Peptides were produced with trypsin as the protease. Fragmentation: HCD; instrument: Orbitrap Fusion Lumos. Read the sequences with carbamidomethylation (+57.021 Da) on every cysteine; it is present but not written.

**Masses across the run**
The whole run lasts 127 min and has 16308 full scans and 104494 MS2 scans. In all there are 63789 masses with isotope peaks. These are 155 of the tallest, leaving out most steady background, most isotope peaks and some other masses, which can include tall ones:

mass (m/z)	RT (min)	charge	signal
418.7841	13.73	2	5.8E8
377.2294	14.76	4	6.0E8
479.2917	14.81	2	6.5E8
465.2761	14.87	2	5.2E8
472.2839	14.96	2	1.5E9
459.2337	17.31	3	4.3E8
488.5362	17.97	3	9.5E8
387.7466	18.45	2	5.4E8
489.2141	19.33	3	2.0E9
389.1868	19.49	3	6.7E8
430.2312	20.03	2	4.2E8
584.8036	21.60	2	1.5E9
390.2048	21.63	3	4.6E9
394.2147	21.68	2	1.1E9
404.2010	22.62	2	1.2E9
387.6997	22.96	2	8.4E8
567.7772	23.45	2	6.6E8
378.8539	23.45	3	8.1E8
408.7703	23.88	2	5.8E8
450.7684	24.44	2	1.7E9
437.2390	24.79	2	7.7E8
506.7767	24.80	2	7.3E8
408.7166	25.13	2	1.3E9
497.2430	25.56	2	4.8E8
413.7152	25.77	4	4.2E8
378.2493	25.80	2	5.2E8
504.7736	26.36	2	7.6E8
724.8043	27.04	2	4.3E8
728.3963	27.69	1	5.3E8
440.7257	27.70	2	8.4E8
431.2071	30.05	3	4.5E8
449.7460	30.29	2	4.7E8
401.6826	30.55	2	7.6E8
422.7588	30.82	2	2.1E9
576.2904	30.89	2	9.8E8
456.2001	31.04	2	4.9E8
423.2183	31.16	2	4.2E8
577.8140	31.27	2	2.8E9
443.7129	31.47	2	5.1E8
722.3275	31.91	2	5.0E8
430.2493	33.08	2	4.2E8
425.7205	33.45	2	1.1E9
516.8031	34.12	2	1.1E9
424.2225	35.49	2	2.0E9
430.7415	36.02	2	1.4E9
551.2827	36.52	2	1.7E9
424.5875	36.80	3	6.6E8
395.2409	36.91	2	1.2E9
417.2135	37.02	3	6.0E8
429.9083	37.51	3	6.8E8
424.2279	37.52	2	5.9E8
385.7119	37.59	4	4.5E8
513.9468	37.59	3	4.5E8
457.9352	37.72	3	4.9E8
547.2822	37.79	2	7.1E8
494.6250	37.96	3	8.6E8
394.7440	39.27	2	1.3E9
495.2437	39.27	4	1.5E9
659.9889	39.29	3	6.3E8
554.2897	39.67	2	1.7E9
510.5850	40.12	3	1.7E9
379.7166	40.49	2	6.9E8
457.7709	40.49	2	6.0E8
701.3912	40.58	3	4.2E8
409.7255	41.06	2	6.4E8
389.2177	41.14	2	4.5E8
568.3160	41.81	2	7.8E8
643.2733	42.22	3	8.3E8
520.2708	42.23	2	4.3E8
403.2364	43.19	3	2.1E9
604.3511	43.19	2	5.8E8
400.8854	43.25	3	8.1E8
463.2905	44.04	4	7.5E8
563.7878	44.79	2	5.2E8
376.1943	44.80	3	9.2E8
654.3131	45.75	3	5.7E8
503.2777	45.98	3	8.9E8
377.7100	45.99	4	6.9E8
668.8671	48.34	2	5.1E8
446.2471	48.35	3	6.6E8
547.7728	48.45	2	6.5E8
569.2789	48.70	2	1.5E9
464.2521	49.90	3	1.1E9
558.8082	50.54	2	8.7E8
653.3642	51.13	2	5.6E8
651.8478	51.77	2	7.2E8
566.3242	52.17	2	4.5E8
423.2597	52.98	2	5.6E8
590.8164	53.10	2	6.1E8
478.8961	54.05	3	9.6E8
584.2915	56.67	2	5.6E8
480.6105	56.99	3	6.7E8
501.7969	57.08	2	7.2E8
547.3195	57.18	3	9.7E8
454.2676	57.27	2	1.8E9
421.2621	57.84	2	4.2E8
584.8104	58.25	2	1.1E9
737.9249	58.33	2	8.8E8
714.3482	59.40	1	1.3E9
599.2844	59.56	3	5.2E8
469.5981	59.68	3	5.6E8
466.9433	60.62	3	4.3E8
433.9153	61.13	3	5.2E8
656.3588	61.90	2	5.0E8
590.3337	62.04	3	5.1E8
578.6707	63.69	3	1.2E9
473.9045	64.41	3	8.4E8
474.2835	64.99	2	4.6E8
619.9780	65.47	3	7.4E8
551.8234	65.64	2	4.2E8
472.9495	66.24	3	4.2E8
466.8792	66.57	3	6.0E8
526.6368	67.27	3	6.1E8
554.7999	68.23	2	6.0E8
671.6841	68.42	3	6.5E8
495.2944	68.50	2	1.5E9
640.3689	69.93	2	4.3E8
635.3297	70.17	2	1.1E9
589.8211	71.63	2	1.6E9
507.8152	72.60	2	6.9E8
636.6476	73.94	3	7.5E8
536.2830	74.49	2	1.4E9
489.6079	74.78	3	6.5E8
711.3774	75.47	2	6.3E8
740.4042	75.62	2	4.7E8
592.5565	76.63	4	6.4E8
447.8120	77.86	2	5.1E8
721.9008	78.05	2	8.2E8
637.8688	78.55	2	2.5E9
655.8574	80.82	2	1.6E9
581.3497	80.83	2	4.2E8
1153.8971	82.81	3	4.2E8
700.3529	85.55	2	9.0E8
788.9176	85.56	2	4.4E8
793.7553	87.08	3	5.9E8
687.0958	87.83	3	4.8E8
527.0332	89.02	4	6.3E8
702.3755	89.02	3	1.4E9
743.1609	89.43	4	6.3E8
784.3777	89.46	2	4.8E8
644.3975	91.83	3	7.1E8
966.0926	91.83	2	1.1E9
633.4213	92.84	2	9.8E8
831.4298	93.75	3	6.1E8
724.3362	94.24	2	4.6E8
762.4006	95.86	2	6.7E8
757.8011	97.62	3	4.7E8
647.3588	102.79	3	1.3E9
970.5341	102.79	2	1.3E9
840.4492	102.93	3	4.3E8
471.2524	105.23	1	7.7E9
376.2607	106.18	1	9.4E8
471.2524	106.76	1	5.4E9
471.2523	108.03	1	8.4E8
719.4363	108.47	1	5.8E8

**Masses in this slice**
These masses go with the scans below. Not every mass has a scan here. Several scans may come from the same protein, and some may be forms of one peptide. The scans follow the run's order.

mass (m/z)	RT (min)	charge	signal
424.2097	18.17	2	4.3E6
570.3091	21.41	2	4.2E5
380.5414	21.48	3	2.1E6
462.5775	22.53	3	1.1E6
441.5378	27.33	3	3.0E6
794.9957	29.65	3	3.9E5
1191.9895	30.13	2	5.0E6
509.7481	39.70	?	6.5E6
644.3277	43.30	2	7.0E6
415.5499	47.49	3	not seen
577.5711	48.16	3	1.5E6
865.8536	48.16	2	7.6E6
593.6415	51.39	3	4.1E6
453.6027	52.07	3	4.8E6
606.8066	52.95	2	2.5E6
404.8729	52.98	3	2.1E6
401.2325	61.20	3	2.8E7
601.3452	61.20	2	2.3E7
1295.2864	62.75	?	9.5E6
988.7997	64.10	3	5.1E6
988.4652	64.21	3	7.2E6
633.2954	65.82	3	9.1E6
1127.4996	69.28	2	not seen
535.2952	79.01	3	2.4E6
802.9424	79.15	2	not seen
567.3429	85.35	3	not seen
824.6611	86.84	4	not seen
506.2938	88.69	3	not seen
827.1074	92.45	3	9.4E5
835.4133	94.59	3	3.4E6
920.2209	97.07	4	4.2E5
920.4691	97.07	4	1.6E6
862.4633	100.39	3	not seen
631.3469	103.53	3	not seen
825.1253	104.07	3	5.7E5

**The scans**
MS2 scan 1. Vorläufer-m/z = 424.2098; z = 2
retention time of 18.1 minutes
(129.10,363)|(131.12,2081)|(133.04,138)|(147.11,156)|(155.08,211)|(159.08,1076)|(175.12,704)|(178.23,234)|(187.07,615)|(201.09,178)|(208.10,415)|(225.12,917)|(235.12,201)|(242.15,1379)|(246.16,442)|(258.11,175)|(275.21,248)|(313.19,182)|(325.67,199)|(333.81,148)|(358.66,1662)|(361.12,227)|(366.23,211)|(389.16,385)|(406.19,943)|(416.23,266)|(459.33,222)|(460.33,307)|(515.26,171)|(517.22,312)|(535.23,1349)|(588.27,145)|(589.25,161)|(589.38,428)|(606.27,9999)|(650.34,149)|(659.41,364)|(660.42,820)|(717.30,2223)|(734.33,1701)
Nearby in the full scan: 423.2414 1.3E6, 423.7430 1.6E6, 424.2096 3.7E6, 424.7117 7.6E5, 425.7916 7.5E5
Matched peaks: [(175.12, "y(1) +R"), (246.16, "y(2) +A"), (406.19, "y(3) +C"), (535.23, "y(4) +E"), (606.27, "y(5) +A"), (734.33, "y(6) +Q"), (242.15, "b(2) +LQ"), (313.19, "b(3) +A"), (389.16, "y(3)-NH3"), (517.22, "y(4)-H2O"), (589.25, "y(5)-NH3"), (717.30, "y(6)-NH3"), (358.66, "y(6)-H2O^2+"), (225.12, "b(2)-NH3"), (201.09, "int. AE"), (361.12, "int. AEC"), (133.04, "imm(C(cam))")]
Peptide: LQAECAR
Reliability: 99%
Close rivals: none

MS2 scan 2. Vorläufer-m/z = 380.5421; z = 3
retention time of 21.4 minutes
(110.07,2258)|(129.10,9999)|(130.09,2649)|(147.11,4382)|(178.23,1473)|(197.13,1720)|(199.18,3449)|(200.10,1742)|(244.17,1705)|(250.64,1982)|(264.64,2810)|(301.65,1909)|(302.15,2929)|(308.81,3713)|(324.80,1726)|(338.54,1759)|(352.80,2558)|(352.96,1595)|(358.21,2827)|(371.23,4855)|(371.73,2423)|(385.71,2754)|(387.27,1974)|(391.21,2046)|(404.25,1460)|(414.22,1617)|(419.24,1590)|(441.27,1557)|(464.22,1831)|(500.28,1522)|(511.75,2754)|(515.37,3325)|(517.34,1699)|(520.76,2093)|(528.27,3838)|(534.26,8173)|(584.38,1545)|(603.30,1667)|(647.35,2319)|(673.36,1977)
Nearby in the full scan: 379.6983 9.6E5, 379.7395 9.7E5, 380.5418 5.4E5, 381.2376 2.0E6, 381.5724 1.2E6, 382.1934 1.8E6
Matched peaks: [(147.11, "y(1) +K"), (244.17, "y(2) +P"), (673.36, "y(6)"), (385.71, "y(7)^2+ +P"), (414.22, "y(8)^2+ +G"), (200.10, "b(2) +AQ"), (129.10, "y(1)-H2O"), (130.09, "y(1)-NH3")]
Peptide: AQLGPDEGKPK
Reliability: 99%
Close rivals: none

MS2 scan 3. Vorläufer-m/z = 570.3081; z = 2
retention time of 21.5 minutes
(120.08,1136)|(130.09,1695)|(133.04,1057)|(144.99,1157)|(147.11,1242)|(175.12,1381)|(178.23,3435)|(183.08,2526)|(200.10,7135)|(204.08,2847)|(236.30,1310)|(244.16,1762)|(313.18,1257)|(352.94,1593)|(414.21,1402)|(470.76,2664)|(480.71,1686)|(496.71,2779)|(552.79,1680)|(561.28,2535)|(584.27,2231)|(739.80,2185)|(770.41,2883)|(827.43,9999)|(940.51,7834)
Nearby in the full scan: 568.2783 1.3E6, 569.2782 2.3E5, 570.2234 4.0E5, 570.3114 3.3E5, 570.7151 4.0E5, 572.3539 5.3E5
The same neutral mass as scan 2, at another charge and at about the same time. The peaks in common include that scan's b(2), y(1), y(2) and y(8)^2+.
Matched peaks: [(147.11, "y(1) +K"), (244.16, "y(2) +P"), (770.41, "y(7)"), (827.43, "y(8) +G"), (414.21, "y(8)^2+"), (940.51, "y(9) +L"), (470.76, "y(9)^2+"), (200.10, "b(2) +AQ"), (313.18, "b(3) +L"), (130.09, "y(1)-NH3"), (183.08, "b(2)-NH3")]
Peptide: AQLGPDEGKPK
Reliability: 99%
Close rivals: none

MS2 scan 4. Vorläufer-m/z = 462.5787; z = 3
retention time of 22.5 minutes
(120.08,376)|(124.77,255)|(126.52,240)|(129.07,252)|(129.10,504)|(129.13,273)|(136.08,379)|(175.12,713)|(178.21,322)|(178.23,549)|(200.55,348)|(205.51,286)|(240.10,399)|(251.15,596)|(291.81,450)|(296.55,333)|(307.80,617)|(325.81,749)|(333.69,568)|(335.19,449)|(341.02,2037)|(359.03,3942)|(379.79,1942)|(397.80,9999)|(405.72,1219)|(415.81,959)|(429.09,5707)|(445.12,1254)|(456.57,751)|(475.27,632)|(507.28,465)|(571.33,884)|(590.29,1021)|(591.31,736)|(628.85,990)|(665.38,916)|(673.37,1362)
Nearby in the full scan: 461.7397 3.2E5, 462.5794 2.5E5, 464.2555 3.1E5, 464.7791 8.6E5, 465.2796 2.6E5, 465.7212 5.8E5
Matched peaks: [(175.12, "y(1) +R"), (475.27, "y(4) +TQA"), (590.29, "y(5) +D"), (507.28, "y(9)^2+"), (571.33, "y(10)^2+ +K"), (628.85, "y(11)^2+ +D"), (456.57, "parent-H2O^3+")]
Peptide: (ac)-SDKRPAVDTQAR
Reliability: 75%
Close rivals: something else, probability 25%

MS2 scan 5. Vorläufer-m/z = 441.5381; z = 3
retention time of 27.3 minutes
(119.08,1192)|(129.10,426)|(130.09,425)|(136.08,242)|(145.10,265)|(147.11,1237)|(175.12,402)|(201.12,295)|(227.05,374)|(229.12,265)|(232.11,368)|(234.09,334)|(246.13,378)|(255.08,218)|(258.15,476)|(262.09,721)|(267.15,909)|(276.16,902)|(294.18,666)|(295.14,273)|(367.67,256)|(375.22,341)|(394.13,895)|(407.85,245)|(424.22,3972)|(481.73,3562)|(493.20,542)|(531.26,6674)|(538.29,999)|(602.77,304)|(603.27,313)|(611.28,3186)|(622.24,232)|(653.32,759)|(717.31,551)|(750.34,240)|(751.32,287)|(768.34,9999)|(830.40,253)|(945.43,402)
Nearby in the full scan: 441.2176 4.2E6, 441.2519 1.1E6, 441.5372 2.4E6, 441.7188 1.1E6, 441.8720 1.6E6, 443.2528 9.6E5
Matched peaks: [(175.12, "y(1) +R"), (246.13, "y(3)^2+ +CR"), (367.67, "y(5)^2+ +NE"), (424.22, "y(6)^2+ +I"), (481.73, "y(7)^2+ +D"), (531.26, "y(8)^2+ +V"), (611.28, "y(9)^2+ +C"), (407.85, "y(9)^3+"), (262.09, "b(2) +TC"), (603.27, "y(4)-NH3"), (717.31, "y(5)-NH3"), (830.40, "y(6)-NH3"), (945.43, "y(7)-NH3"), (602.77, "y(9)-NH3^2+"), (234.09, "a(2)"), (201.12, "int. DI-CO"), (229.12, "int. DI")]
Peptide: TCVDINECRR
Reliability: 99%
Close rivals: none

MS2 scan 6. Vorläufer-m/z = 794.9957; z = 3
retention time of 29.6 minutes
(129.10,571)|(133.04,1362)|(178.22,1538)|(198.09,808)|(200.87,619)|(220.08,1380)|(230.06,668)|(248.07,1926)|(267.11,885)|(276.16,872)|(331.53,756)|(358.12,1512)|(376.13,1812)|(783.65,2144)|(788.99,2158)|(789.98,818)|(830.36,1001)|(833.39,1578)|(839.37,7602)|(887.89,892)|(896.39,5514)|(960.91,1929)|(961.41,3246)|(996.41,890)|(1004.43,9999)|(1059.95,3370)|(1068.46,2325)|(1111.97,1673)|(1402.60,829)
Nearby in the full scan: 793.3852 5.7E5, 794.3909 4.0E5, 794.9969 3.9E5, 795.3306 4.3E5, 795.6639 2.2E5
Matched peaks: [(276.16, "y(2) +EK"), (833.39, "y(7)"), (839.37, "y(14)^2+"), (896.39, "y(15)^2+ +N"), (960.91, "y(16)^2+ +E"), (1004.43, "y(17)^2+ +S"), (1068.46, "y(18)^2+ +Q"), (1111.97, "y(19)^2+ +S"), (248.07, "b(2) +CS"), (376.13, "b(3) +Q"), (129.10, "y(1)-H2O"), (830.36, "y(14)-H2O^2+"), (1059.95, "y(18)-NH3^2+"), (230.06, "b(2)-H2O"), (358.12, "b(3)-H2O"), (133.04, "a(1)"), (220.08, "a(2)"), (788.99, "parent-H2O^3+"), (961.41, "y(16)^2+ isotope")]
Peptide: CSQSENPSECQDKGEEELEK
Reliability: 90%
Close rivals: none

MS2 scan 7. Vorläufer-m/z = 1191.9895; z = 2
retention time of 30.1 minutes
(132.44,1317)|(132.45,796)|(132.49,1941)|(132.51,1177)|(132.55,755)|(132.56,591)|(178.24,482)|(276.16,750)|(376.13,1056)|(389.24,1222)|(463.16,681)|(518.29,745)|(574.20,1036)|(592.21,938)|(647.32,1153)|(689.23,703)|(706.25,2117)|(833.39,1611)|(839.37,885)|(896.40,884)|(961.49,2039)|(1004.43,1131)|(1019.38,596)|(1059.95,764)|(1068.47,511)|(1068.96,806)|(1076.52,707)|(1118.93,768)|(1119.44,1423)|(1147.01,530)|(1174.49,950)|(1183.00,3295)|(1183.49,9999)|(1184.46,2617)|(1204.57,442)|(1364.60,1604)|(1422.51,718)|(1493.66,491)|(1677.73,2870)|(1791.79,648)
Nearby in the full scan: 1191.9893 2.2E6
Same neutral mass as scan 6, at another charge and at about the same time. The peaks in common include that scan's b(3), y(2), y(7), y(14)^2+, y(15)^2+, y(17)^2+ and y(18)^2+.
Matched peaks: [(276.16, "y(2) +EK"), (389.24, "y(3) +L"), (518.29, "y(4) +E"), (647.32, "y(5) +E"), (833.39, "y(7) +GE"), (961.49, "y(8) +K"), (1076.52, "y(9) +D"), (1204.57, "y(10) +Q"), (1364.60, "y(11) +C"), (1493.66, "y(12) +E"), (1677.73, "y(14) +PS"), (839.37, "y(14)^2+"), (1791.79, "y(15) +N"), (896.40, "y(15)^2+"), (1004.43, "y(17)^2+ +SE"), (1068.47, "y(18)^2+ +Q"), (376.13, "b(3) +CSQ"), (463.16, "b(4) +S"), (592.21, "b(5) +E"), (706.25, "b(6) +N"), (1019.38, "b(9) +PSE"), (1422.51, "b(12) +CQD"), (1118.93, "b(19)^2+"), (1059.95, "y(18)-NH3^2+"), (574.20, "b(5)-H2O"), (689.23, "b(6)-NH3"), (1183.00, "parent-H2O^2+"), (1183.49, "parent-NH3^2+"), (1119.44, "b(19)^2+ isotope")]
Peptide: CSQSENPSECQDKGEEELEK
Reliability: 99%
Close rivals: none

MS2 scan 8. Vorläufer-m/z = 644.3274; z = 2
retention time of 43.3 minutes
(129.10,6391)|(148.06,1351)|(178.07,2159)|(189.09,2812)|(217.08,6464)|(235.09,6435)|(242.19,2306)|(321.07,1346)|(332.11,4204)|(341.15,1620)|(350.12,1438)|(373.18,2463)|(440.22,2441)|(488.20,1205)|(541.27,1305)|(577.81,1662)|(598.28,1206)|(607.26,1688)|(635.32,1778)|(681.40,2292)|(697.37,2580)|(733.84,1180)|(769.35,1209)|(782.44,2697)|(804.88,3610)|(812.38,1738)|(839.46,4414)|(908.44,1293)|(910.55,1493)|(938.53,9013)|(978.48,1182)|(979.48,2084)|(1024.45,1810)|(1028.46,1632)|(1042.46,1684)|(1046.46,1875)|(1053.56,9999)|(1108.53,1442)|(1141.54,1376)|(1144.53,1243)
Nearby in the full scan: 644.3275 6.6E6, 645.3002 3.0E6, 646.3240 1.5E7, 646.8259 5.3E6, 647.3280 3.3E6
Matched peaks: [(235.09, "y(2) +TD"), (350.12, "y(3) +D"), (607.26, "y(6) +TGV"), (1046.46, "y(10)"), (242.19, "b(2) +KL"), (681.40, "b(6)"), (782.44, "b(7) +T"), (839.46, "b(8) +G"), (938.53, "b(9) +V"), (1053.56, "b(10) +D"), (577.81, "b(11)^2+ +T"), (217.08, "y(2)-H2O"), (332.11, "y(3)-H2O"), (488.20, "y(5)-H2O"), (1028.46, "y(10)-H2O"), (1141.54, "y(11)-H2O"), (635.32, "parent-H2O^2+"), (341.15, "int. PDQ"), (373.18, "int. TGVD"), (440.22, "int. PDQV"), (541.27, "int. PDQVT"), (598.28, "int. PDQVTG")]
Peptide: KLPDQVTGVDTD
Reliability: 99%
Close rivals: none

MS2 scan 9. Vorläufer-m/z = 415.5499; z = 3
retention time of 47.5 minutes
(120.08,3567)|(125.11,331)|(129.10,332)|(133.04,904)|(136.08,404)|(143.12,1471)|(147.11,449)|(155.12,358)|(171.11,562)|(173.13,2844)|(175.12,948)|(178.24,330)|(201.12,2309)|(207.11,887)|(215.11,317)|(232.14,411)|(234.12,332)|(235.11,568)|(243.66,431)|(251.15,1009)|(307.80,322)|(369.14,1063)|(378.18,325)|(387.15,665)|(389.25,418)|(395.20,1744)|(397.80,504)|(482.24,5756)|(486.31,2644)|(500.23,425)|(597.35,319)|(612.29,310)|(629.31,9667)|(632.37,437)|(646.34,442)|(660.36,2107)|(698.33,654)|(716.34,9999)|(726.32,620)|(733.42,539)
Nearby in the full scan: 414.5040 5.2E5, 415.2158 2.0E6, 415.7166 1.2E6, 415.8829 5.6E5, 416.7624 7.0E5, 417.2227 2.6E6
Matched peaks: [(175.12, "y(1) +R"), (389.25, "y(3) +IT"), (486.31, "y(4) +P"), (243.66, "y(4)^2+"), (646.34, "y(5) +C"), (387.15, "b(3) +EEQ"), (500.23, "b(4) +L"), (629.31, "y(5)-NH3"), (369.14, "b(3)-H2O"), (133.04, "imm(C(cam))")]
Peptide: EEQLVCPITR
Reliability: 99%
Close rivals: none

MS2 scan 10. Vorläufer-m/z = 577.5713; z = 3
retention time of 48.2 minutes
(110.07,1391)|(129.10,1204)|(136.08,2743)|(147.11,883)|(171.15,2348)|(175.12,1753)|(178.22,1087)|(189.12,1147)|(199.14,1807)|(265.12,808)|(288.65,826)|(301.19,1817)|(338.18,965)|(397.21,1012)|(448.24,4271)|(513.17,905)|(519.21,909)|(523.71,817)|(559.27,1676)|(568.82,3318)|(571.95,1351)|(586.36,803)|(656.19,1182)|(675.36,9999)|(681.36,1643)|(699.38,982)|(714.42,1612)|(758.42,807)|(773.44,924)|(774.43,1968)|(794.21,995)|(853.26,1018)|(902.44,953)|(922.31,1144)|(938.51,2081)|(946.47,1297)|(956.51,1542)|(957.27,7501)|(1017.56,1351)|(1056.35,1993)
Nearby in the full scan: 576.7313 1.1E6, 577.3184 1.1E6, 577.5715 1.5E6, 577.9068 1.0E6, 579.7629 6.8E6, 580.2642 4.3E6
Matched peaks: [(175.12, "y(1) +R"), (448.24, "y(3) +CI"), (288.65, "y(4)^2+ +Q"), (675.36, "y(5) +V"), (338.18, "y(5)^2+"), (774.43, "y(6) +V"), (946.47, "y(8) +GD"), (656.19, "b(5)"), (957.27, "b(8) +EGD"), (1056.35, "b(9) +V"), (559.27, "y(4)-NH3"), (171.15, "int. VV-CO"), (199.14, "int. VV"), (136.08, "imm(Y)")]
Peptide: YDGCCEGDVVQCIR
Reliability: 99%
Close rivals: none

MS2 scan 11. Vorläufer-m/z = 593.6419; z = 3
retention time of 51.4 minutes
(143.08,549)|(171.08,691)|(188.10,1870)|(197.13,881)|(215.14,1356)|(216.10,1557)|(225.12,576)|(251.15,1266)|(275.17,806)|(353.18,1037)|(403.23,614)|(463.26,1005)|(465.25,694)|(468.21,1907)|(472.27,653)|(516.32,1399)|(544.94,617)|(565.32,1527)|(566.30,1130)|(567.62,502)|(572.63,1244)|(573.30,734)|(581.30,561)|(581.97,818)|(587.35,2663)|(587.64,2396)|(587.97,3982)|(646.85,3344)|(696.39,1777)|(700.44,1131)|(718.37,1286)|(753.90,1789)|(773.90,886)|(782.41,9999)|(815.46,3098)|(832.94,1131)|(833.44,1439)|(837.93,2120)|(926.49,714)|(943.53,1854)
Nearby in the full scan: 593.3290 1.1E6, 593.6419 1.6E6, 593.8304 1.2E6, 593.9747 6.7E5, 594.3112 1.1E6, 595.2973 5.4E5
Matched peaks: [(565.32, "y(9)^2+"), (646.85, "y(10)^2+ +Y"), (696.39, "y(11)^2+ +V"), (753.90, "y(12)^2+ +D"), (782.41, "y(13)^2+ +G"), (832.94, "y(14)^2+ +T"), (216.10, "b(2) +NT"), (773.90, "y(13)-NH3^2+"), (188.10, "a(2)"), (587.64, "parent-H2O^3+"), (587.97, "parent-NH3^3+"), (833.44, "y(14)^2+ isotope")]
Peptide: NTGDVYALERLDREK
Reliability: 90%
Close rivals: none

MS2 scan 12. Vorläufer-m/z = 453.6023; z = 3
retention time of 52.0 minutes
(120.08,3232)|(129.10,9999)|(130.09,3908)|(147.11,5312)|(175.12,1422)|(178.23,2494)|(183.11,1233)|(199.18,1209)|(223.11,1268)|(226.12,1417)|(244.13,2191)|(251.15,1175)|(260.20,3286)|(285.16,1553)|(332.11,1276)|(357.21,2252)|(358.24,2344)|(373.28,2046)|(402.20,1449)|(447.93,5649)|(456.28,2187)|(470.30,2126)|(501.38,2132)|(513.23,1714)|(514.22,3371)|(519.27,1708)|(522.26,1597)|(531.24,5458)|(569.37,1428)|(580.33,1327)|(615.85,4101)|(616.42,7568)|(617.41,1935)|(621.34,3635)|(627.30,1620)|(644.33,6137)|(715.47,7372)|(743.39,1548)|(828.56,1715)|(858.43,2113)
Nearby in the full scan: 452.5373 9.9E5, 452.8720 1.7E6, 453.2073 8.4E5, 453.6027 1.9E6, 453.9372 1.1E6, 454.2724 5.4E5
Matched peaks: [(147.11, "y(1) +K"), (260.20, "y(2) +I"), (373.28, "y(3) +I"), (501.38, "y(4) +K"), (715.47, "y(6) +VD"), (358.24, "y(6)^2+"), (828.56, "y(7) +L"), (580.33, "y(10)^2+ +SDE"), (615.85, "y(11)^2+ +A"), (402.20, "b(4)"), (531.24, "b(5) +E"), (644.33, "b(6) +L"), (743.39, "b(7) +V"), (858.43, "b(8) +D"), (129.10, "y(1)-H2O"), (130.09, "y(1)-NH3"), (470.30, "y(8)-H2O^2+"), (183.11, "b(2)-NH3"), (513.23, "b(5)-H2O"), (514.22, "b(5)-NH3"), (627.30, "b(6)-NH3"), (447.93, "parent-NH3^3+"), (244.13, "int. DK"), (332.11, "int. SDE"), (357.21, "int. DKI"), (456.28, "int. LVDK")]
Peptide: KASDELVDKIIK
Reliability: 99%
Close rivals: none

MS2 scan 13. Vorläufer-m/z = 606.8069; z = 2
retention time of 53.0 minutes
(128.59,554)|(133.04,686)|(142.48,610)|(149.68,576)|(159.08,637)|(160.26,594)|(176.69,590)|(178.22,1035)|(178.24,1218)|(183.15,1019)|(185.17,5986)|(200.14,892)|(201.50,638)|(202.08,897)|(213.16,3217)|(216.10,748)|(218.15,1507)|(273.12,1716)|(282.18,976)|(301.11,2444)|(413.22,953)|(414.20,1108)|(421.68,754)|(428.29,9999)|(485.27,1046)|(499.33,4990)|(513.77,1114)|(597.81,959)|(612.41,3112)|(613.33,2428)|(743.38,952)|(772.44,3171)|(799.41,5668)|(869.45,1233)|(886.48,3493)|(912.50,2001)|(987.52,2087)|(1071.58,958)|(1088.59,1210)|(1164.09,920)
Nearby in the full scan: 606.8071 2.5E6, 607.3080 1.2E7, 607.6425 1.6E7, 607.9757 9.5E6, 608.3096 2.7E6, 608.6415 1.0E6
Matched peaks: [(413.22, "y(3) +HEK"), (613.33, "y(5) +SL"), (799.41, "y(6) +W"), (912.50, "y(7) +L"), (513.77, "y(8)^2+ +N"), (301.11, "b(3) +DAN"), (414.20, "b(4) +L"), (159.08, "a(2)"), (273.12, "a(3)"), (597.81, "parent-H2O^2+")]
Peptide: DANLWSLHEK
Reliability: 99%
Close rivals: none

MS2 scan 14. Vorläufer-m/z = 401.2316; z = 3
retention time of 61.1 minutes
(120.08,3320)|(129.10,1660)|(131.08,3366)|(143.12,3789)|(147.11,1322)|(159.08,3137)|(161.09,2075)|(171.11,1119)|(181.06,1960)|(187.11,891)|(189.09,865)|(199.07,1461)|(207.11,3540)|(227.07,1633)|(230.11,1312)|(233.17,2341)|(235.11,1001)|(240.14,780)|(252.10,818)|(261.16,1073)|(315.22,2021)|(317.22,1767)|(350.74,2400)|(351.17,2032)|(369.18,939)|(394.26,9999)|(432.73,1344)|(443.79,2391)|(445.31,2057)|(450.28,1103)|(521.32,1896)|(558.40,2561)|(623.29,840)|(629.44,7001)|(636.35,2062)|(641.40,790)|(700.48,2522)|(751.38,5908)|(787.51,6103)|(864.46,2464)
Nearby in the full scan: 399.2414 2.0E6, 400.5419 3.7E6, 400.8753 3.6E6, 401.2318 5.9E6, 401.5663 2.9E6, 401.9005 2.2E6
Matched peaks: [(147.11, "y(1) +K"), (317.22, "y(3) +GL"), (445.31, "y(4) +K"), (558.40, "y(5) +L"), (629.44, "y(6) +A"), (315.22, "y(6)^2+"), (700.48, "y(7) +A"), (350.74, "y(7)^2+"), (787.51, "y(8) +S"), (394.26, "y(8)^2+"), (443.79, "y(9)^2+ +V"), (129.10, "y(1)-H2O"), (227.07, "b(2)-H2O"), (131.08, "int. SA-CO"), (143.12, "int. AV-CO"), (159.08, "int. SA"), (171.11, "int. AV"), (187.11, "int. VS"), (230.11, "int. SAA")]
Peptide: EDAVSAALKGLK
Reliability: 99%
Close rivals: none

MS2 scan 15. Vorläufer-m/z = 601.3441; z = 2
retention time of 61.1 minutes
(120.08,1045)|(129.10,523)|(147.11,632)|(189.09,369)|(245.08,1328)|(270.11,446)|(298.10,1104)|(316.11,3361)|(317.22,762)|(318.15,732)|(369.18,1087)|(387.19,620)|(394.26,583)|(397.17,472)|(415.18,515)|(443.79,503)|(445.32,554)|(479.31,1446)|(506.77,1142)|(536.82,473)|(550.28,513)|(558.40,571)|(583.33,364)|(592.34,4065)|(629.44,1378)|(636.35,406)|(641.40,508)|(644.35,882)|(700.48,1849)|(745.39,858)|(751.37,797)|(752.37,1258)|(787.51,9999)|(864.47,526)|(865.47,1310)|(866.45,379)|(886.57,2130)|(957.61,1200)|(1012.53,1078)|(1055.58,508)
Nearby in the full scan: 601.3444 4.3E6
The same neutral mass as scan 14, in a different charge state and at about the same time. Recurring here: that scan's y(3), y(4), y(5), y(6), y(7), y(8), y(8)^2+ and y(9)^2+.
Matched peaks: [(147.11, "y(1) +K"), (317.22, "y(3) +GL"), (445.32, "y(4) +K"), (558.40, "y(5) +L"), (629.44, "y(6) +A"), (700.48, "y(7) +A"), (787.51, "y(8) +S"), (394.26, "y(8)^2+"), (886.57, "y(9) +V"), (443.79, "y(9)^2+"), (957.61, "y(10) +A"), (479.31, "y(10)^2+"), (536.82, "y(11)^2+ +D"), (245.08, "b(2) +ED"), (316.11, "b(3) +A"), (415.18, "b(4) +V"), (1055.58, "b(11)"), (129.10, "y(1)-H2O"), (298.10, "b(3)-H2O"), (397.17, "b(4)-H2O"), (387.19, "a(4)"), (592.34, "parent-H2O^2+")]
Peptide: EDAVSAALKGLK
Reliability: 99%
Close rivals: none

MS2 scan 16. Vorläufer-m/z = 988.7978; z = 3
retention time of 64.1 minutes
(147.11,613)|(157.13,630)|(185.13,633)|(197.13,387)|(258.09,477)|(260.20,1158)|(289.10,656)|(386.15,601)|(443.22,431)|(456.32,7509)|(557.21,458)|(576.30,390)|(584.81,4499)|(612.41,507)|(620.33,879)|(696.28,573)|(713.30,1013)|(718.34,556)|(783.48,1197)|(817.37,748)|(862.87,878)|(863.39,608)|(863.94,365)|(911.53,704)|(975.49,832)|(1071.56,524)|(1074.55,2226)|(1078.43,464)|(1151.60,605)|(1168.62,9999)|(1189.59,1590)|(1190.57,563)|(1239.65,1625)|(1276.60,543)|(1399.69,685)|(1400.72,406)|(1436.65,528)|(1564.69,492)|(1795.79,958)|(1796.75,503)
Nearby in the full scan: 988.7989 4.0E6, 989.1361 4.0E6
Matched peaks: [(147.11, "y(1) +K"), (260.20, "y(2) +L"), (456.32, "y(4) +PV"), (612.41, "y(6) +GV"), (783.48, "y(8) +GN"), (911.53, "y(9) +Q"), (1071.56, "y(10) +C"), (1168.62, "y(11) +P"), (584.81, "y(11)^2+"), (1239.65, "y(12) +A"), (620.33, "y(12)^2+"), (1399.69, "y(13) +C"), (185.13, "b(2) +AL"), (443.22, "b(4) +EE"), (718.34, "b(6) +FQ"), (975.49, "b(8) +KE"), (1074.55, "b(9) +V"), (1189.59, "b(10) +D"), (1276.60, "b(11) +S"), (1436.65, "b(12) +C"), (1564.69, "b(13) +Q"), (862.87, "b(14)^2+ +C"), (1795.79, "b(15) +A"), (1151.60, "y(11)-NH3"), (576.30, "y(11)-NH3^2+"), (157.13, "a(2)"), (197.13, "int. VP"), (258.09, "int. PC"), (289.10, "int. CQ"), (386.15, "int. PCQ"), (557.21, "int. PCQGN")]
Peptide: ALEEFQKEVDSCQCAPCQGNGVPVLK picked at isotope +1
Reliability: 99%
Close rivals: none

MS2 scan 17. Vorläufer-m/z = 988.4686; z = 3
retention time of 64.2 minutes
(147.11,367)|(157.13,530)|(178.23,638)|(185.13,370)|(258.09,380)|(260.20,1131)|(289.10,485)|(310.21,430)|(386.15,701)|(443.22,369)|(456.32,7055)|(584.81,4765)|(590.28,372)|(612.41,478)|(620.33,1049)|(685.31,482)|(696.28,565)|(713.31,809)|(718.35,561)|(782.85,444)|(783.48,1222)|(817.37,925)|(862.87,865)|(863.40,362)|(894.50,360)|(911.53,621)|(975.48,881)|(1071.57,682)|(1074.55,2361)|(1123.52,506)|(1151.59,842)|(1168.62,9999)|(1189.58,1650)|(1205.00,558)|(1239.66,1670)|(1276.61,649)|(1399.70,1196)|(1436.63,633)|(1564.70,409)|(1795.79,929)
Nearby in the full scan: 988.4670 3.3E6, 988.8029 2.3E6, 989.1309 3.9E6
Matched peaks: [(147.11, "y(1) +K"), (260.20, "y(2) +L"), (456.32, "y(4) +PV"), (612.41, "y(6) +GV"), (783.48, "y(8) +GN"), (911.53, "y(9) +Q"), (1071.57, "y(10) +C"), (1168.62, "y(11) +P"), (584.81, "y(11)^2+"), (1239.66, "y(12) +A"), (620.33, "y(12)^2+"), (1399.70, "y(13) +C"), (1123.52, "y(20)^2+"), (185.13, "b(2) +AL"), (443.22, "b(4) +EE"), (590.28, "b(5) +F"), (718.35, "b(6) +Q"), (975.48, "b(8) +KE"), (1074.55, "b(9) +V"), (1189.58, "b(10) +D"), (1276.61, "b(11) +S"), (1436.63, "b(12) +C"), (1564.70, "b(13) +Q"), (782.85, "b(13)^2+"), (862.87, "b(14)^2+ +C"), (1795.79, "b(15) +A"), (1205.00, "b(21)^2+"), (894.50, "y(9)-NH3"), (1151.59, "y(11)-NH3"), (157.13, "a(2)"), (258.09, "int. PC"), (289.10, "int. CQ"), (310.21, "int. PVL"), (386.15, "int. PCQ")]
Peptide: ALEEFQKEVDSCQCAPCQGNGVPVLK
Reliability: 99%
Close rivals: none

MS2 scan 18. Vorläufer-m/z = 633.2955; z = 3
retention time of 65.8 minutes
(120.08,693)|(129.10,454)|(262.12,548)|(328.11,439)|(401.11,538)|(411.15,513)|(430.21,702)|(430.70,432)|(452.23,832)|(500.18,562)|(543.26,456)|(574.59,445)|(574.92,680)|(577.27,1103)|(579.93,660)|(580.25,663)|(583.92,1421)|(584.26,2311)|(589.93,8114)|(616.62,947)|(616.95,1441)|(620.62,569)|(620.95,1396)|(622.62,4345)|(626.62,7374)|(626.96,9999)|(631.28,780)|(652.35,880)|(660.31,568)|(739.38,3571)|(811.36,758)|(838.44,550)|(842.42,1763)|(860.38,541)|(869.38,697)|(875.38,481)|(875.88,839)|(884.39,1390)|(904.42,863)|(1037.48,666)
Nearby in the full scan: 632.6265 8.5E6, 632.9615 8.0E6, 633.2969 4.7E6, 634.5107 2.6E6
Matched peaks: [(452.23, "y(3) +YNR"), (739.38, "y(6) +SSL"), (838.44, "y(7) +V"), (631.28, "b(5)"), (401.11, "b(3)-H2O"), (500.18, "b(4)-H2O"), (626.96, "parent-H2O^3+"), (328.11, "int. PDD")]
Peptide: ECEVLPDDTVSSLYNR picked at isotope +1
Reliability: 90%
Close rivals: none

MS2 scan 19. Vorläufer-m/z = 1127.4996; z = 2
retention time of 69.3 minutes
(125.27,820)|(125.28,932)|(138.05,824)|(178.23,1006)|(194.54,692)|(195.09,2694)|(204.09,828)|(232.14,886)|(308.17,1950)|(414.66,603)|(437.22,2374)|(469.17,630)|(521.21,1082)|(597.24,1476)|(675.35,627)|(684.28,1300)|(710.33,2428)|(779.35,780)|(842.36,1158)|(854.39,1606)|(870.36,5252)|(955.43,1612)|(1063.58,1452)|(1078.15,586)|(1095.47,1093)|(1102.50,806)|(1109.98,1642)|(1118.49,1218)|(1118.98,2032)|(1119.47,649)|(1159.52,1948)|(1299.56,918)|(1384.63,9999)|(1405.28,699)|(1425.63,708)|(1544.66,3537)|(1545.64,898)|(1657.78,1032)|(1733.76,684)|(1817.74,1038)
Matched peaks: [(232.14, "y(2) +GR"), (521.21, "y(4) +CE"), (684.28, "y(5) +Y"), (854.39, "y(7) +GL"), (955.43, "y(8) +T"), (1102.50, "y(9) +F"), (1159.52, "y(10) +G"), (1384.63, "y(12) +PQ"), (1544.66, "y(13) +C"), (1657.78, "y(14) +L"), (195.09, "b(2) +GH"), (308.17, "b(3) +L"), (437.22, "b(4) +E"), (597.24, "b(5) +C"), (710.33, "b(6) +L"), (870.36, "b(7) +C"), (1095.47, "b(9) +PQ"), (1299.56, "b(11) +GF"), (1733.76, "b(15)"), (779.35, "y(6)-H2O"), (842.36, "a(7)"), (1118.49, "parent-H2O^2+"), (1118.98, "parent-NH3^2+")]
Peptide: GHLECLCPQGFTGLYCEGR
Reliability: 99%
Close rivals: none

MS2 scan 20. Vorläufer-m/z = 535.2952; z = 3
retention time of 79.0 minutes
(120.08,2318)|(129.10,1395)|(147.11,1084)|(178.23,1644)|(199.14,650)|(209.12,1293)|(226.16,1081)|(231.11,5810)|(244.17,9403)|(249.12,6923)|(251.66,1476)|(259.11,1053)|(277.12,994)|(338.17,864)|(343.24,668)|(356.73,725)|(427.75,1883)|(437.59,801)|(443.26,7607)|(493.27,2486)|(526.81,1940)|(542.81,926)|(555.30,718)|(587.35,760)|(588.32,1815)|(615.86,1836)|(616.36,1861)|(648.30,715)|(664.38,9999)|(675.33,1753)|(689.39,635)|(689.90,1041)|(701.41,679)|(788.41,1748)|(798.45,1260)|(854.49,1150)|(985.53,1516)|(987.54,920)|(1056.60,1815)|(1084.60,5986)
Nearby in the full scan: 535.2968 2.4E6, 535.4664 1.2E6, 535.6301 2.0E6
Matched peaks: [(147.11, "y(1) +K"), (244.17, "y(2) +P"), (343.24, "y(3) +V"), (588.32, "y(5) +NM"), (701.41, "y(6) +L"), (798.45, "y(7) +P"), (615.86, "y(10)^2+ +YRI"), (664.38, "y(11)^2+ +P"), (443.26, "y(11)^3+"), (277.12, "b(2) +EF"), (129.10, "y(1)-H2O"), (226.16, "y(2)-H2O"), (259.11, "b(2)-H2O"), (675.33, "b(5)-H2O"), (338.17, "b(5)-H2O^2+"), (788.41, "b(6)-H2O"), (249.12, "a(2)"), (555.30, "int. PLNMV"), (120.08, "imm(F)"), (616.36, "y(10)^2+ isotope")]
Peptide: EFPYRIPLNMVPK
Reliability: 99%
Close rivals: none

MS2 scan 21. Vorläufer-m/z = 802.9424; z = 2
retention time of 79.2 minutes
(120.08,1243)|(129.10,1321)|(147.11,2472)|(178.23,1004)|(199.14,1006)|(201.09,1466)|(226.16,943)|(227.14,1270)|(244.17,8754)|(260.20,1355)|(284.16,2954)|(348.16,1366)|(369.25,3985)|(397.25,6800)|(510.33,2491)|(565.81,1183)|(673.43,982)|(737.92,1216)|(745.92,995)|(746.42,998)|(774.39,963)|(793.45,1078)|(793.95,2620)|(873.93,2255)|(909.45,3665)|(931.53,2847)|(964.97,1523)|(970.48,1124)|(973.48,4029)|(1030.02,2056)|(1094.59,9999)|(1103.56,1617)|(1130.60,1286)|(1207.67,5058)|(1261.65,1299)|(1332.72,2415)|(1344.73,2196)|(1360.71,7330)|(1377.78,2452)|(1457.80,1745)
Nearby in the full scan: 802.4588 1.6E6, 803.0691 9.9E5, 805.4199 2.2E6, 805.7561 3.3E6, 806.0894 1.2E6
Matched peaks: [(147.11, "y(1) +K"), (244.17, "y(2) +P"), (737.92, "y(12)^2+"), (1130.60, "b(9)"), (565.81, "b(9)^2+"), (1261.65, "b(10) +M"), (1360.71, "b(11) +V"), (129.10, "y(1)-H2O"), (226.16, "y(2)-H2O"), (227.14, "y(2)-NH3"), (1457.80, "y(12)-NH3"), (1332.72, "a(11)"), (120.08, "imm(F)")]
Peptide: EFPYRIPLNMVPK picked at isotope +1
Reliability: 90%
Close rivals: none

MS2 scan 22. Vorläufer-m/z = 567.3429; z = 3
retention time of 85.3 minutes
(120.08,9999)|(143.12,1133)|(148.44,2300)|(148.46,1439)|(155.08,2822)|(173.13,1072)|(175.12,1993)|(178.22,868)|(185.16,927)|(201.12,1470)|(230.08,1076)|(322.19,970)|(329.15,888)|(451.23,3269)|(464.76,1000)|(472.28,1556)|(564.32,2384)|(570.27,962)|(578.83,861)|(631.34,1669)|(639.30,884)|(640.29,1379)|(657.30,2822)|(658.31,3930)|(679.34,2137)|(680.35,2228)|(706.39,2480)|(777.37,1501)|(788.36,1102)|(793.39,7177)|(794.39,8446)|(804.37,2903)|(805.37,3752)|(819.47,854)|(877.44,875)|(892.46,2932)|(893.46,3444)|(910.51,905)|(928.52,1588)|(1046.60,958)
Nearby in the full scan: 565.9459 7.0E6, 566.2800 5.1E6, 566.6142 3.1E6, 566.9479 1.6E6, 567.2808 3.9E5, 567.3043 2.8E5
Matched peaks: [(472.28, "y(4)"), (706.39, "y(6) +PH"), (819.47, "y(7) +L"), (1046.60, "y(9) +NI"), (201.12, "b(2) +IS"), (578.83, "y(10)-H2O^2+"), (173.13, "a(2)")]
Peptide: ISIVLQNILPHPEVK
Reliability: 75%
Close rivals: something else, probability 25%

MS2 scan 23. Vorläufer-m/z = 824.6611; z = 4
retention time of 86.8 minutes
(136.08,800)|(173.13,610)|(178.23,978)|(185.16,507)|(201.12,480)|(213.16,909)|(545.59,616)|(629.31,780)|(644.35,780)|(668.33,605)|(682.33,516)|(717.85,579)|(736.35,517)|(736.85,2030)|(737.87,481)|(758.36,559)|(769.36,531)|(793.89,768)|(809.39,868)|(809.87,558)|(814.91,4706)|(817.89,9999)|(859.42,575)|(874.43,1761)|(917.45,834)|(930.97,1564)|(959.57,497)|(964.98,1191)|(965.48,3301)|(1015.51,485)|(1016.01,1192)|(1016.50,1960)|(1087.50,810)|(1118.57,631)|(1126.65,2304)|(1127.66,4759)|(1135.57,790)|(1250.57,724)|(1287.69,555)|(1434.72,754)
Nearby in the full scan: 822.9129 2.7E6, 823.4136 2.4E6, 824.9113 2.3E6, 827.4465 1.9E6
Matched peaks: [(1135.57, "y(10)"), (668.33, "y(12)^2+ +AE"), (769.36, "y(14)^2+ +SD"), (817.89, "y(15)^2+ +P"), (545.59, "y(15)^3+"), (874.43, "y(16)^2+ +L"), (930.97, "y(17)^2+ +L"), (201.12, "b(2) +SL"), (629.31, "b(6)"), (758.36, "b(7) +E"), (1087.50, "b(10) +TPM"), (1250.57, "b(11) +Y"), (173.13, "a(2)"), (136.08, "imm(Y)")]
Peptide: SLEEGIETPMYLALLPSDAEGPHGQFVHEK picked at isotope +1
Reliability: 90%
Close rivals: none

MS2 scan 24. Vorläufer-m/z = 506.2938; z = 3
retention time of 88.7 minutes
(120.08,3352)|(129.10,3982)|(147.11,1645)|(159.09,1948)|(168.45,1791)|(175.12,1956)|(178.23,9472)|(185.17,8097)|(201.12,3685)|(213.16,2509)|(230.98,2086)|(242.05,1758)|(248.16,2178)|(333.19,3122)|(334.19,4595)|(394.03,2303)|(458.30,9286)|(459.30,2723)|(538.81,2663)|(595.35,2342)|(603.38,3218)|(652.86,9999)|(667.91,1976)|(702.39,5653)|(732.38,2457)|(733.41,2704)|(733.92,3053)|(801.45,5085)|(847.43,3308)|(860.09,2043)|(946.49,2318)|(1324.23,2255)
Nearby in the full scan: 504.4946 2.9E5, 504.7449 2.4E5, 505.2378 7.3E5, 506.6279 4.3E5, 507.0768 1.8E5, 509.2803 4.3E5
Matched peaks: [(147.11, "y(1) +K"), (248.16, "y(2) +T"), (458.30, "y(4) +PL"), (801.45, "y(7) +DLD"), (538.81, "y(9)^2+ +FK"), (595.35, "y(10)^2+ +L"), (652.86, "y(11)^2+ +D"), (702.39, "y(12)^2+ +V"), (213.16, "b(2) +IV"), (129.10, "y(1)-H2O"), (185.17, "a(2)"), (120.08, "imm(F)")]
Peptide: IVDLFKDLDPLTK
Reliability: 99%
Close rivals: none

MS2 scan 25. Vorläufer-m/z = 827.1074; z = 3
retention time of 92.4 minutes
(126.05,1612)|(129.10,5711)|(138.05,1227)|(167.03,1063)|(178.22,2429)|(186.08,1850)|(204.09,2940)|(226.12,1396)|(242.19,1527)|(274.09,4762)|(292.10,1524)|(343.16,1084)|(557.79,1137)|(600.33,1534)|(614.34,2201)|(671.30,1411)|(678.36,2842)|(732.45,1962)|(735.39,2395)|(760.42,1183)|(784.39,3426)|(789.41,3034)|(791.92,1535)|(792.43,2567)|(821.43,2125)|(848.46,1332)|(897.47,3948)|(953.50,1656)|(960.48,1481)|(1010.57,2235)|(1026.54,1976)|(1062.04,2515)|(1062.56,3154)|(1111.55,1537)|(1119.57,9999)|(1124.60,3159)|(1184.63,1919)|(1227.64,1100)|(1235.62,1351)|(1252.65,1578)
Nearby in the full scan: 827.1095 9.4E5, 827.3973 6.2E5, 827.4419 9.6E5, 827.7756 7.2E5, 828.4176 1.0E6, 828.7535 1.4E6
Matched peaks: [(671.30, "y(5)"), (784.39, "y(6) +L"), (897.47, "y(7) +L"), (1010.57, "y(8) +L"), (1124.60, "y(9) +N"), (1252.65, "y(10) +Q"), (760.42, "y(13)^2+ +PGL"), (1026.54, "y(17)^2+"), (1062.04, "y(18)^2+ +A"), (1119.57, "y(19)^2+ +D"), (789.41, "y(20)^3+ +K"), (242.19, "b(2) +IK"), (960.48, "b(8)"), (557.79, "b(10)^2+ +PG"), (1227.64, "b(11) +L"), (614.34, "b(11)^2+"), (678.36, "b(12)^2+ +Q"), (735.39, "b(13)^2+ +N"), (791.92, "b(14)^2+ +L"), (848.46, "b(15)^2+ +L"), (129.10, "y(1)-H2O"), (1235.62, "y(10)-NH3"), (953.50, "b(17)-H2O^2+"), (821.43, "parent-NH3^3+"), (792.43, "b(14)^2+ isotope")]
Peptide: IKDAFDRNPGLQNLLLDDFFK
Reliability: 99%
Close rivals: none

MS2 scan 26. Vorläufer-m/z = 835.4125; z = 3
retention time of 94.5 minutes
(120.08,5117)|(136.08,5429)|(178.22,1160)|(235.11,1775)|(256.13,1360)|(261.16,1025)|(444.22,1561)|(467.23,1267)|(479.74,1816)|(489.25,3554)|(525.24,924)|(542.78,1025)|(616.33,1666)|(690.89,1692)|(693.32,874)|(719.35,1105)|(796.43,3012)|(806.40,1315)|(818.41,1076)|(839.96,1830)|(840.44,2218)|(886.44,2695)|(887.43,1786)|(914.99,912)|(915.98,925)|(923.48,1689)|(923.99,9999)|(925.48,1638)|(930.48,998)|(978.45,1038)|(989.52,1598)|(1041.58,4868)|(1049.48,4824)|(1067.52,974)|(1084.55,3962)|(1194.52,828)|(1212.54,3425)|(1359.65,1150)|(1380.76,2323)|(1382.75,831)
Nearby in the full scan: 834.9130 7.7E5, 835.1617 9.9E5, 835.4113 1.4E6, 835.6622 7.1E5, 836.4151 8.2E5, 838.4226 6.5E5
Matched peaks: [(261.16, "y(2) +NK"), (886.44, "y(7)"), (1084.55, "y(9) +PT"), (542.78, "y(9)^2+"), (1049.48, "b(9)"), (1067.52, "y(9)-NH3"), (719.35, "y(13)-NH3^2+"), (120.08, "imm(F)")]
Peptide: GDTLLLECFAEGLPTPQVDWNK picked at isotope +1
Reliability: 50%
Close rivals: something else, probability 50%

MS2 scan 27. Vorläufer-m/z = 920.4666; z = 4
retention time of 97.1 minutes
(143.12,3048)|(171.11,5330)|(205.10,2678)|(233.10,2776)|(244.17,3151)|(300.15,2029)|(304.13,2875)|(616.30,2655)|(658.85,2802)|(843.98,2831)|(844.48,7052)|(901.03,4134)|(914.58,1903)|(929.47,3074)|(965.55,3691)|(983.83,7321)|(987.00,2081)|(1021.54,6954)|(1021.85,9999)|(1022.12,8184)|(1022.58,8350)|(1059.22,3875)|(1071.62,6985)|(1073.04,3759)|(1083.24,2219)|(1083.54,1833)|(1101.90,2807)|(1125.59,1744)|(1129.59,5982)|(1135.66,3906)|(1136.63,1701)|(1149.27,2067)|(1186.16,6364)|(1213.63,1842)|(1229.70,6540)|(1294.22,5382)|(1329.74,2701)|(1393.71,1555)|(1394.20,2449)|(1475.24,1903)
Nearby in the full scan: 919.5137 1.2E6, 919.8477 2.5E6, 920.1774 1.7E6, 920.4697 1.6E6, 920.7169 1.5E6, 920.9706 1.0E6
Matched peaks: [(658.85, "y(11)^2+"), (987.00, "y(17)^2+"), (1073.04, "y(19)^2+ +TA"), (1129.59, "y(20)^2+ +L"), (1393.71, "y(24)^2+"), (929.47, "y(24)^3+"), (1475.24, "y(25)^2+ +Y"), (983.83, "y(25)^3+"), (1059.22, "y(27)^3+ +LL"), (1101.90, "y(29)^3+ +GA"), (1125.59, "y(30)^3+ +A"), (1149.27, "y(31)^3+ +A"), (233.10, "b(2) +TM"), (304.13, "b(3) +A"), (205.10, "a(2)")]
Peptide: TMAAGALLYDNWILTAAHAVYDQREDTASLQIR picked at isotope +1
Reliability: 80%
Close rivals: TMAAGALLYDN(deam)WILTAAHAVYDQREDTASLQIR, probability 10%
The extra dalton could be deamidation or an isotope peak.

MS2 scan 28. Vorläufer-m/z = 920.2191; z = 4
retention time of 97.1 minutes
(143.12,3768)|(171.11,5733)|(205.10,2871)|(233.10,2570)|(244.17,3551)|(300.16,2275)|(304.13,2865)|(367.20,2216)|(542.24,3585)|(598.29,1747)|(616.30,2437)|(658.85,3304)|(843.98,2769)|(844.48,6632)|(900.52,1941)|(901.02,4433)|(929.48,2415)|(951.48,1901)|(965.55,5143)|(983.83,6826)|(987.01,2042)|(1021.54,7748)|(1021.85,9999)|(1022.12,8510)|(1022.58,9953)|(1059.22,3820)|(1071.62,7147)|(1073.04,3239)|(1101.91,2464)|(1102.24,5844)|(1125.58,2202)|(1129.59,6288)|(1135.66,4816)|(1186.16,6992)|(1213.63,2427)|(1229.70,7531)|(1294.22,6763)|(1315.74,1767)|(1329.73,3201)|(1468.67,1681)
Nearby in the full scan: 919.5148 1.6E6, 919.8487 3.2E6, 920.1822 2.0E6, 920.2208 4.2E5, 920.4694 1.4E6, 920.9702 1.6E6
Matched peaks: [(658.85, "y(11)^2+"), (951.48, "y(16)^2+"), (987.01, "y(17)^2+ +A"), (1073.04, "y(19)^2+ +TA"), (1129.59, "y(20)^2+ +L"), (929.48, "y(24)^3+"), (983.83, "y(25)^3+ +Y"), (1059.22, "y(27)^3+ +LL"), (1101.91, "y(29)^3+ +GA"), (1125.58, "y(30)^3+ +A"), (233.10, "b(2) +TM"), (304.13, "b(3) +A"), (205.10, "a(2)"), (1102.24, "y(29)^3+ isotope")]
Peptide: TMAAGALLYDNWILTAAHAVYDQREDTASLQIR
Reliability: 90%
Close rivals: none

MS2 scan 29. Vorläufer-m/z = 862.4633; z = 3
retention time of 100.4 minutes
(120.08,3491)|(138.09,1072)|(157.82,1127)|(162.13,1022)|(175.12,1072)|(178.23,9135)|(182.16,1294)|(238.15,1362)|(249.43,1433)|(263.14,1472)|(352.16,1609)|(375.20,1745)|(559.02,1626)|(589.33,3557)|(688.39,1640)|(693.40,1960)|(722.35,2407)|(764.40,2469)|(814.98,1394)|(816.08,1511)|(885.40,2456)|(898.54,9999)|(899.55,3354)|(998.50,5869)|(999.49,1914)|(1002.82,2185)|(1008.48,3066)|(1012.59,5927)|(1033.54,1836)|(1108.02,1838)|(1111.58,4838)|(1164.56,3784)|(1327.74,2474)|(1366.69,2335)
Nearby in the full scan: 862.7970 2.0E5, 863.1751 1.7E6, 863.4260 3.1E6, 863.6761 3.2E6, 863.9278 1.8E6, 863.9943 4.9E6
Matched peaks: [(375.20, "y(4)"), (589.33, "y(6) +TL"), (688.39, "y(7) +V"), (898.54, "y(9) +PL"), (1012.59, "y(10) +N"), (1327.74, "y(13) +SDL"), (722.35, "b(7)"), (885.40, "b(8) +Y"), (998.50, "b(9) +I"), (1111.58, "b(10) +L"), (263.14, "int. VY"), (120.08, "imm(F)")]
Peptide: ESHPATVYILFSDLNPLVTLGGNK
Reliability: 90%
Close rivals: none

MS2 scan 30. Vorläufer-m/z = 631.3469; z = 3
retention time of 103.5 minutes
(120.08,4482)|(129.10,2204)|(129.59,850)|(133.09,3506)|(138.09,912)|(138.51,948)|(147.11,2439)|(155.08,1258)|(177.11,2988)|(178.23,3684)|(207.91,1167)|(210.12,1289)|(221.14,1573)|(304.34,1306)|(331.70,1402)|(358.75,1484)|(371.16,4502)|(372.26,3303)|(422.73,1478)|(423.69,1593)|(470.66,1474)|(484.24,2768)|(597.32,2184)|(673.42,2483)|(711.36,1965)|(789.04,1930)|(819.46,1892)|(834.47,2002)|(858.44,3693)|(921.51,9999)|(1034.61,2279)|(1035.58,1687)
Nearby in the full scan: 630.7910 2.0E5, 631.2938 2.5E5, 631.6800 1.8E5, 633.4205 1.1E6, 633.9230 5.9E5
Matched peaks: [(147.11, "y(1) +K"), (372.26, "y(3) +PK"), (834.47, "y(7)"), (921.51, "y(8) +S"), (155.08, "b(2) +(+26)-AG"), (371.16, "b(4) +TD"), (484.24, "b(5) +L"), (597.32, "b(6) +L"), (711.36, "b(7) +N"), (858.44, "b(8) +F"), (129.10, "y(1)-H2O"), (120.08, "imm(F)")]
Peptide: (+26)-AGTDLLNFLSSFIDPKK
Reliability: 90%
Close rivals: none

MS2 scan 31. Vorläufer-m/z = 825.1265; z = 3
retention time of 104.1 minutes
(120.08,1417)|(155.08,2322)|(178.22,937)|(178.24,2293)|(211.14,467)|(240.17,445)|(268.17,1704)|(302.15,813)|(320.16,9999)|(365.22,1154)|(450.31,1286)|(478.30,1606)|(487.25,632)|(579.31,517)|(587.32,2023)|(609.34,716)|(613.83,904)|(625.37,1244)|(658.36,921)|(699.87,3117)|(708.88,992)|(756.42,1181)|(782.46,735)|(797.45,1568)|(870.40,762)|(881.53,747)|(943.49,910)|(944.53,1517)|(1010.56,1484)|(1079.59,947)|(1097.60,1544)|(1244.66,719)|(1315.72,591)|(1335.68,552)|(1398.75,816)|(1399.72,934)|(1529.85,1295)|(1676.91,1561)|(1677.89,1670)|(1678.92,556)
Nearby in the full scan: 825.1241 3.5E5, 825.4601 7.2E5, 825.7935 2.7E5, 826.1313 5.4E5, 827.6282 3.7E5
Matched peaks: [(320.16, "y(3) +PGF"), (587.32, "y(6) +PGL"), (797.45, "y(8) +PL"), (944.53, "y(9) +F"), (782.46, "b(8)"), (881.53, "b(9) +V"), (1010.56, "b(10) +E"), (1097.60, "b(11) +S"), (1244.66, "b(12) +F"), (1315.72, "b(13) +A"), (658.36, "b(13)^2+"), (708.88, "b(14)^2+ +T"), (1529.85, "b(15) +L"), (1676.91, "b(16) +F"), (302.15, "y(3)-H2O"), (1079.59, "b(11)-H2O"), (613.83, "b(12)-H2O^2+"), (1398.75, "b(14)-H2O"), (1399.72, "b(14)-NH3"), (699.87, "b(14)-H2O^2+"), (756.42, "b(15)-H2O^2+"), (155.08, "int. PG"), (211.14, "int. PL"), (268.17, "int. LPG"), (365.22, "int. PLPG"), (478.30, "int. PLPGL"), (120.08, "imm(F)")]
Peptide: AVAALRAEVESFATLFPLPGLPGF
Reliability: 90%
Close rivals: none

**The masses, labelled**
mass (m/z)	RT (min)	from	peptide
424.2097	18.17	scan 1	LQAECAR
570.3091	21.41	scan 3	AQLGPDEGKPK
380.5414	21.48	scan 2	AQLGPDEGKPK
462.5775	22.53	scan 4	(ac)-SDKRPAVDTQAR (uncertain)
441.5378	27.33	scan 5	TCVDINECRR
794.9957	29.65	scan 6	CSQSENPSECQDKGEEELEK
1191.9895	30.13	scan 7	CSQSENPSECQDKGEEELEK
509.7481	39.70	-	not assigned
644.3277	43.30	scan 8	KLPDQVTGVDTD
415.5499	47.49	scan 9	EEQLVCPITR
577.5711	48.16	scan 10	YDGCCEGDVVQCIR
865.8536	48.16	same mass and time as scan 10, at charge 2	YDGCCEGDVVQCIR
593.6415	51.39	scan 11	NTGDVYALERLDREK
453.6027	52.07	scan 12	KASDELVDKIIK
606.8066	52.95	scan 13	DANLWSLHEK
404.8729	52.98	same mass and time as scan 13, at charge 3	DANLWSLHEK
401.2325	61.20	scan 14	EDAVSAALKGLK
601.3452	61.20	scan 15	EDAVSAALKGLK
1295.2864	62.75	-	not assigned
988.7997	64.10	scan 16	ALEEFQKEVDSCQCAPCQGNGVPVLK picked at isotope +1
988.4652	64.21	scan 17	ALEEFQKEVDSCQCAPCQGNGVPVLK
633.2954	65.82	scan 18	ECEVLPDDTVSSLYNR picked at isotope +1
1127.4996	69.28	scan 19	GHLECLCPQGFTGLYCEGR
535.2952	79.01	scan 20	EFPYRIPLNMVPK
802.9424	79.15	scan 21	EFPYRIPLNMVPK picked at isotope +1
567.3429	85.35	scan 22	ISIVLQNILPHPEVK (uncertain)
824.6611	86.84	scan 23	SLEEGIETPMYLALLPSDAEGPHGQFVHEK picked at isotope +1
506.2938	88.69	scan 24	IVDLFKDLDPLTK
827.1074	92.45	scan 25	IKDAFDRNPGLQNLLLDDFFK
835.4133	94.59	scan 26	GDTLLLECFAEGLPTPQVDWNK picked at isotope +1 (only a guess)
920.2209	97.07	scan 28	TMAAGALLYDNWILTAAHAVYDQREDTASLQIR
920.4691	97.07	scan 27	TMAAGALLYDNWILTAAHAVYDQREDTASLQIR picked at isotope +1 (uncertain)
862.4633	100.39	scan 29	ESHPATVYILFSDLNPLVTLGGNK
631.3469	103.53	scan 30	(+26)-AGTDLLNFLSSFIDPKK
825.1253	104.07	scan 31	AVAALRAEVESFATLFPLPGLPGF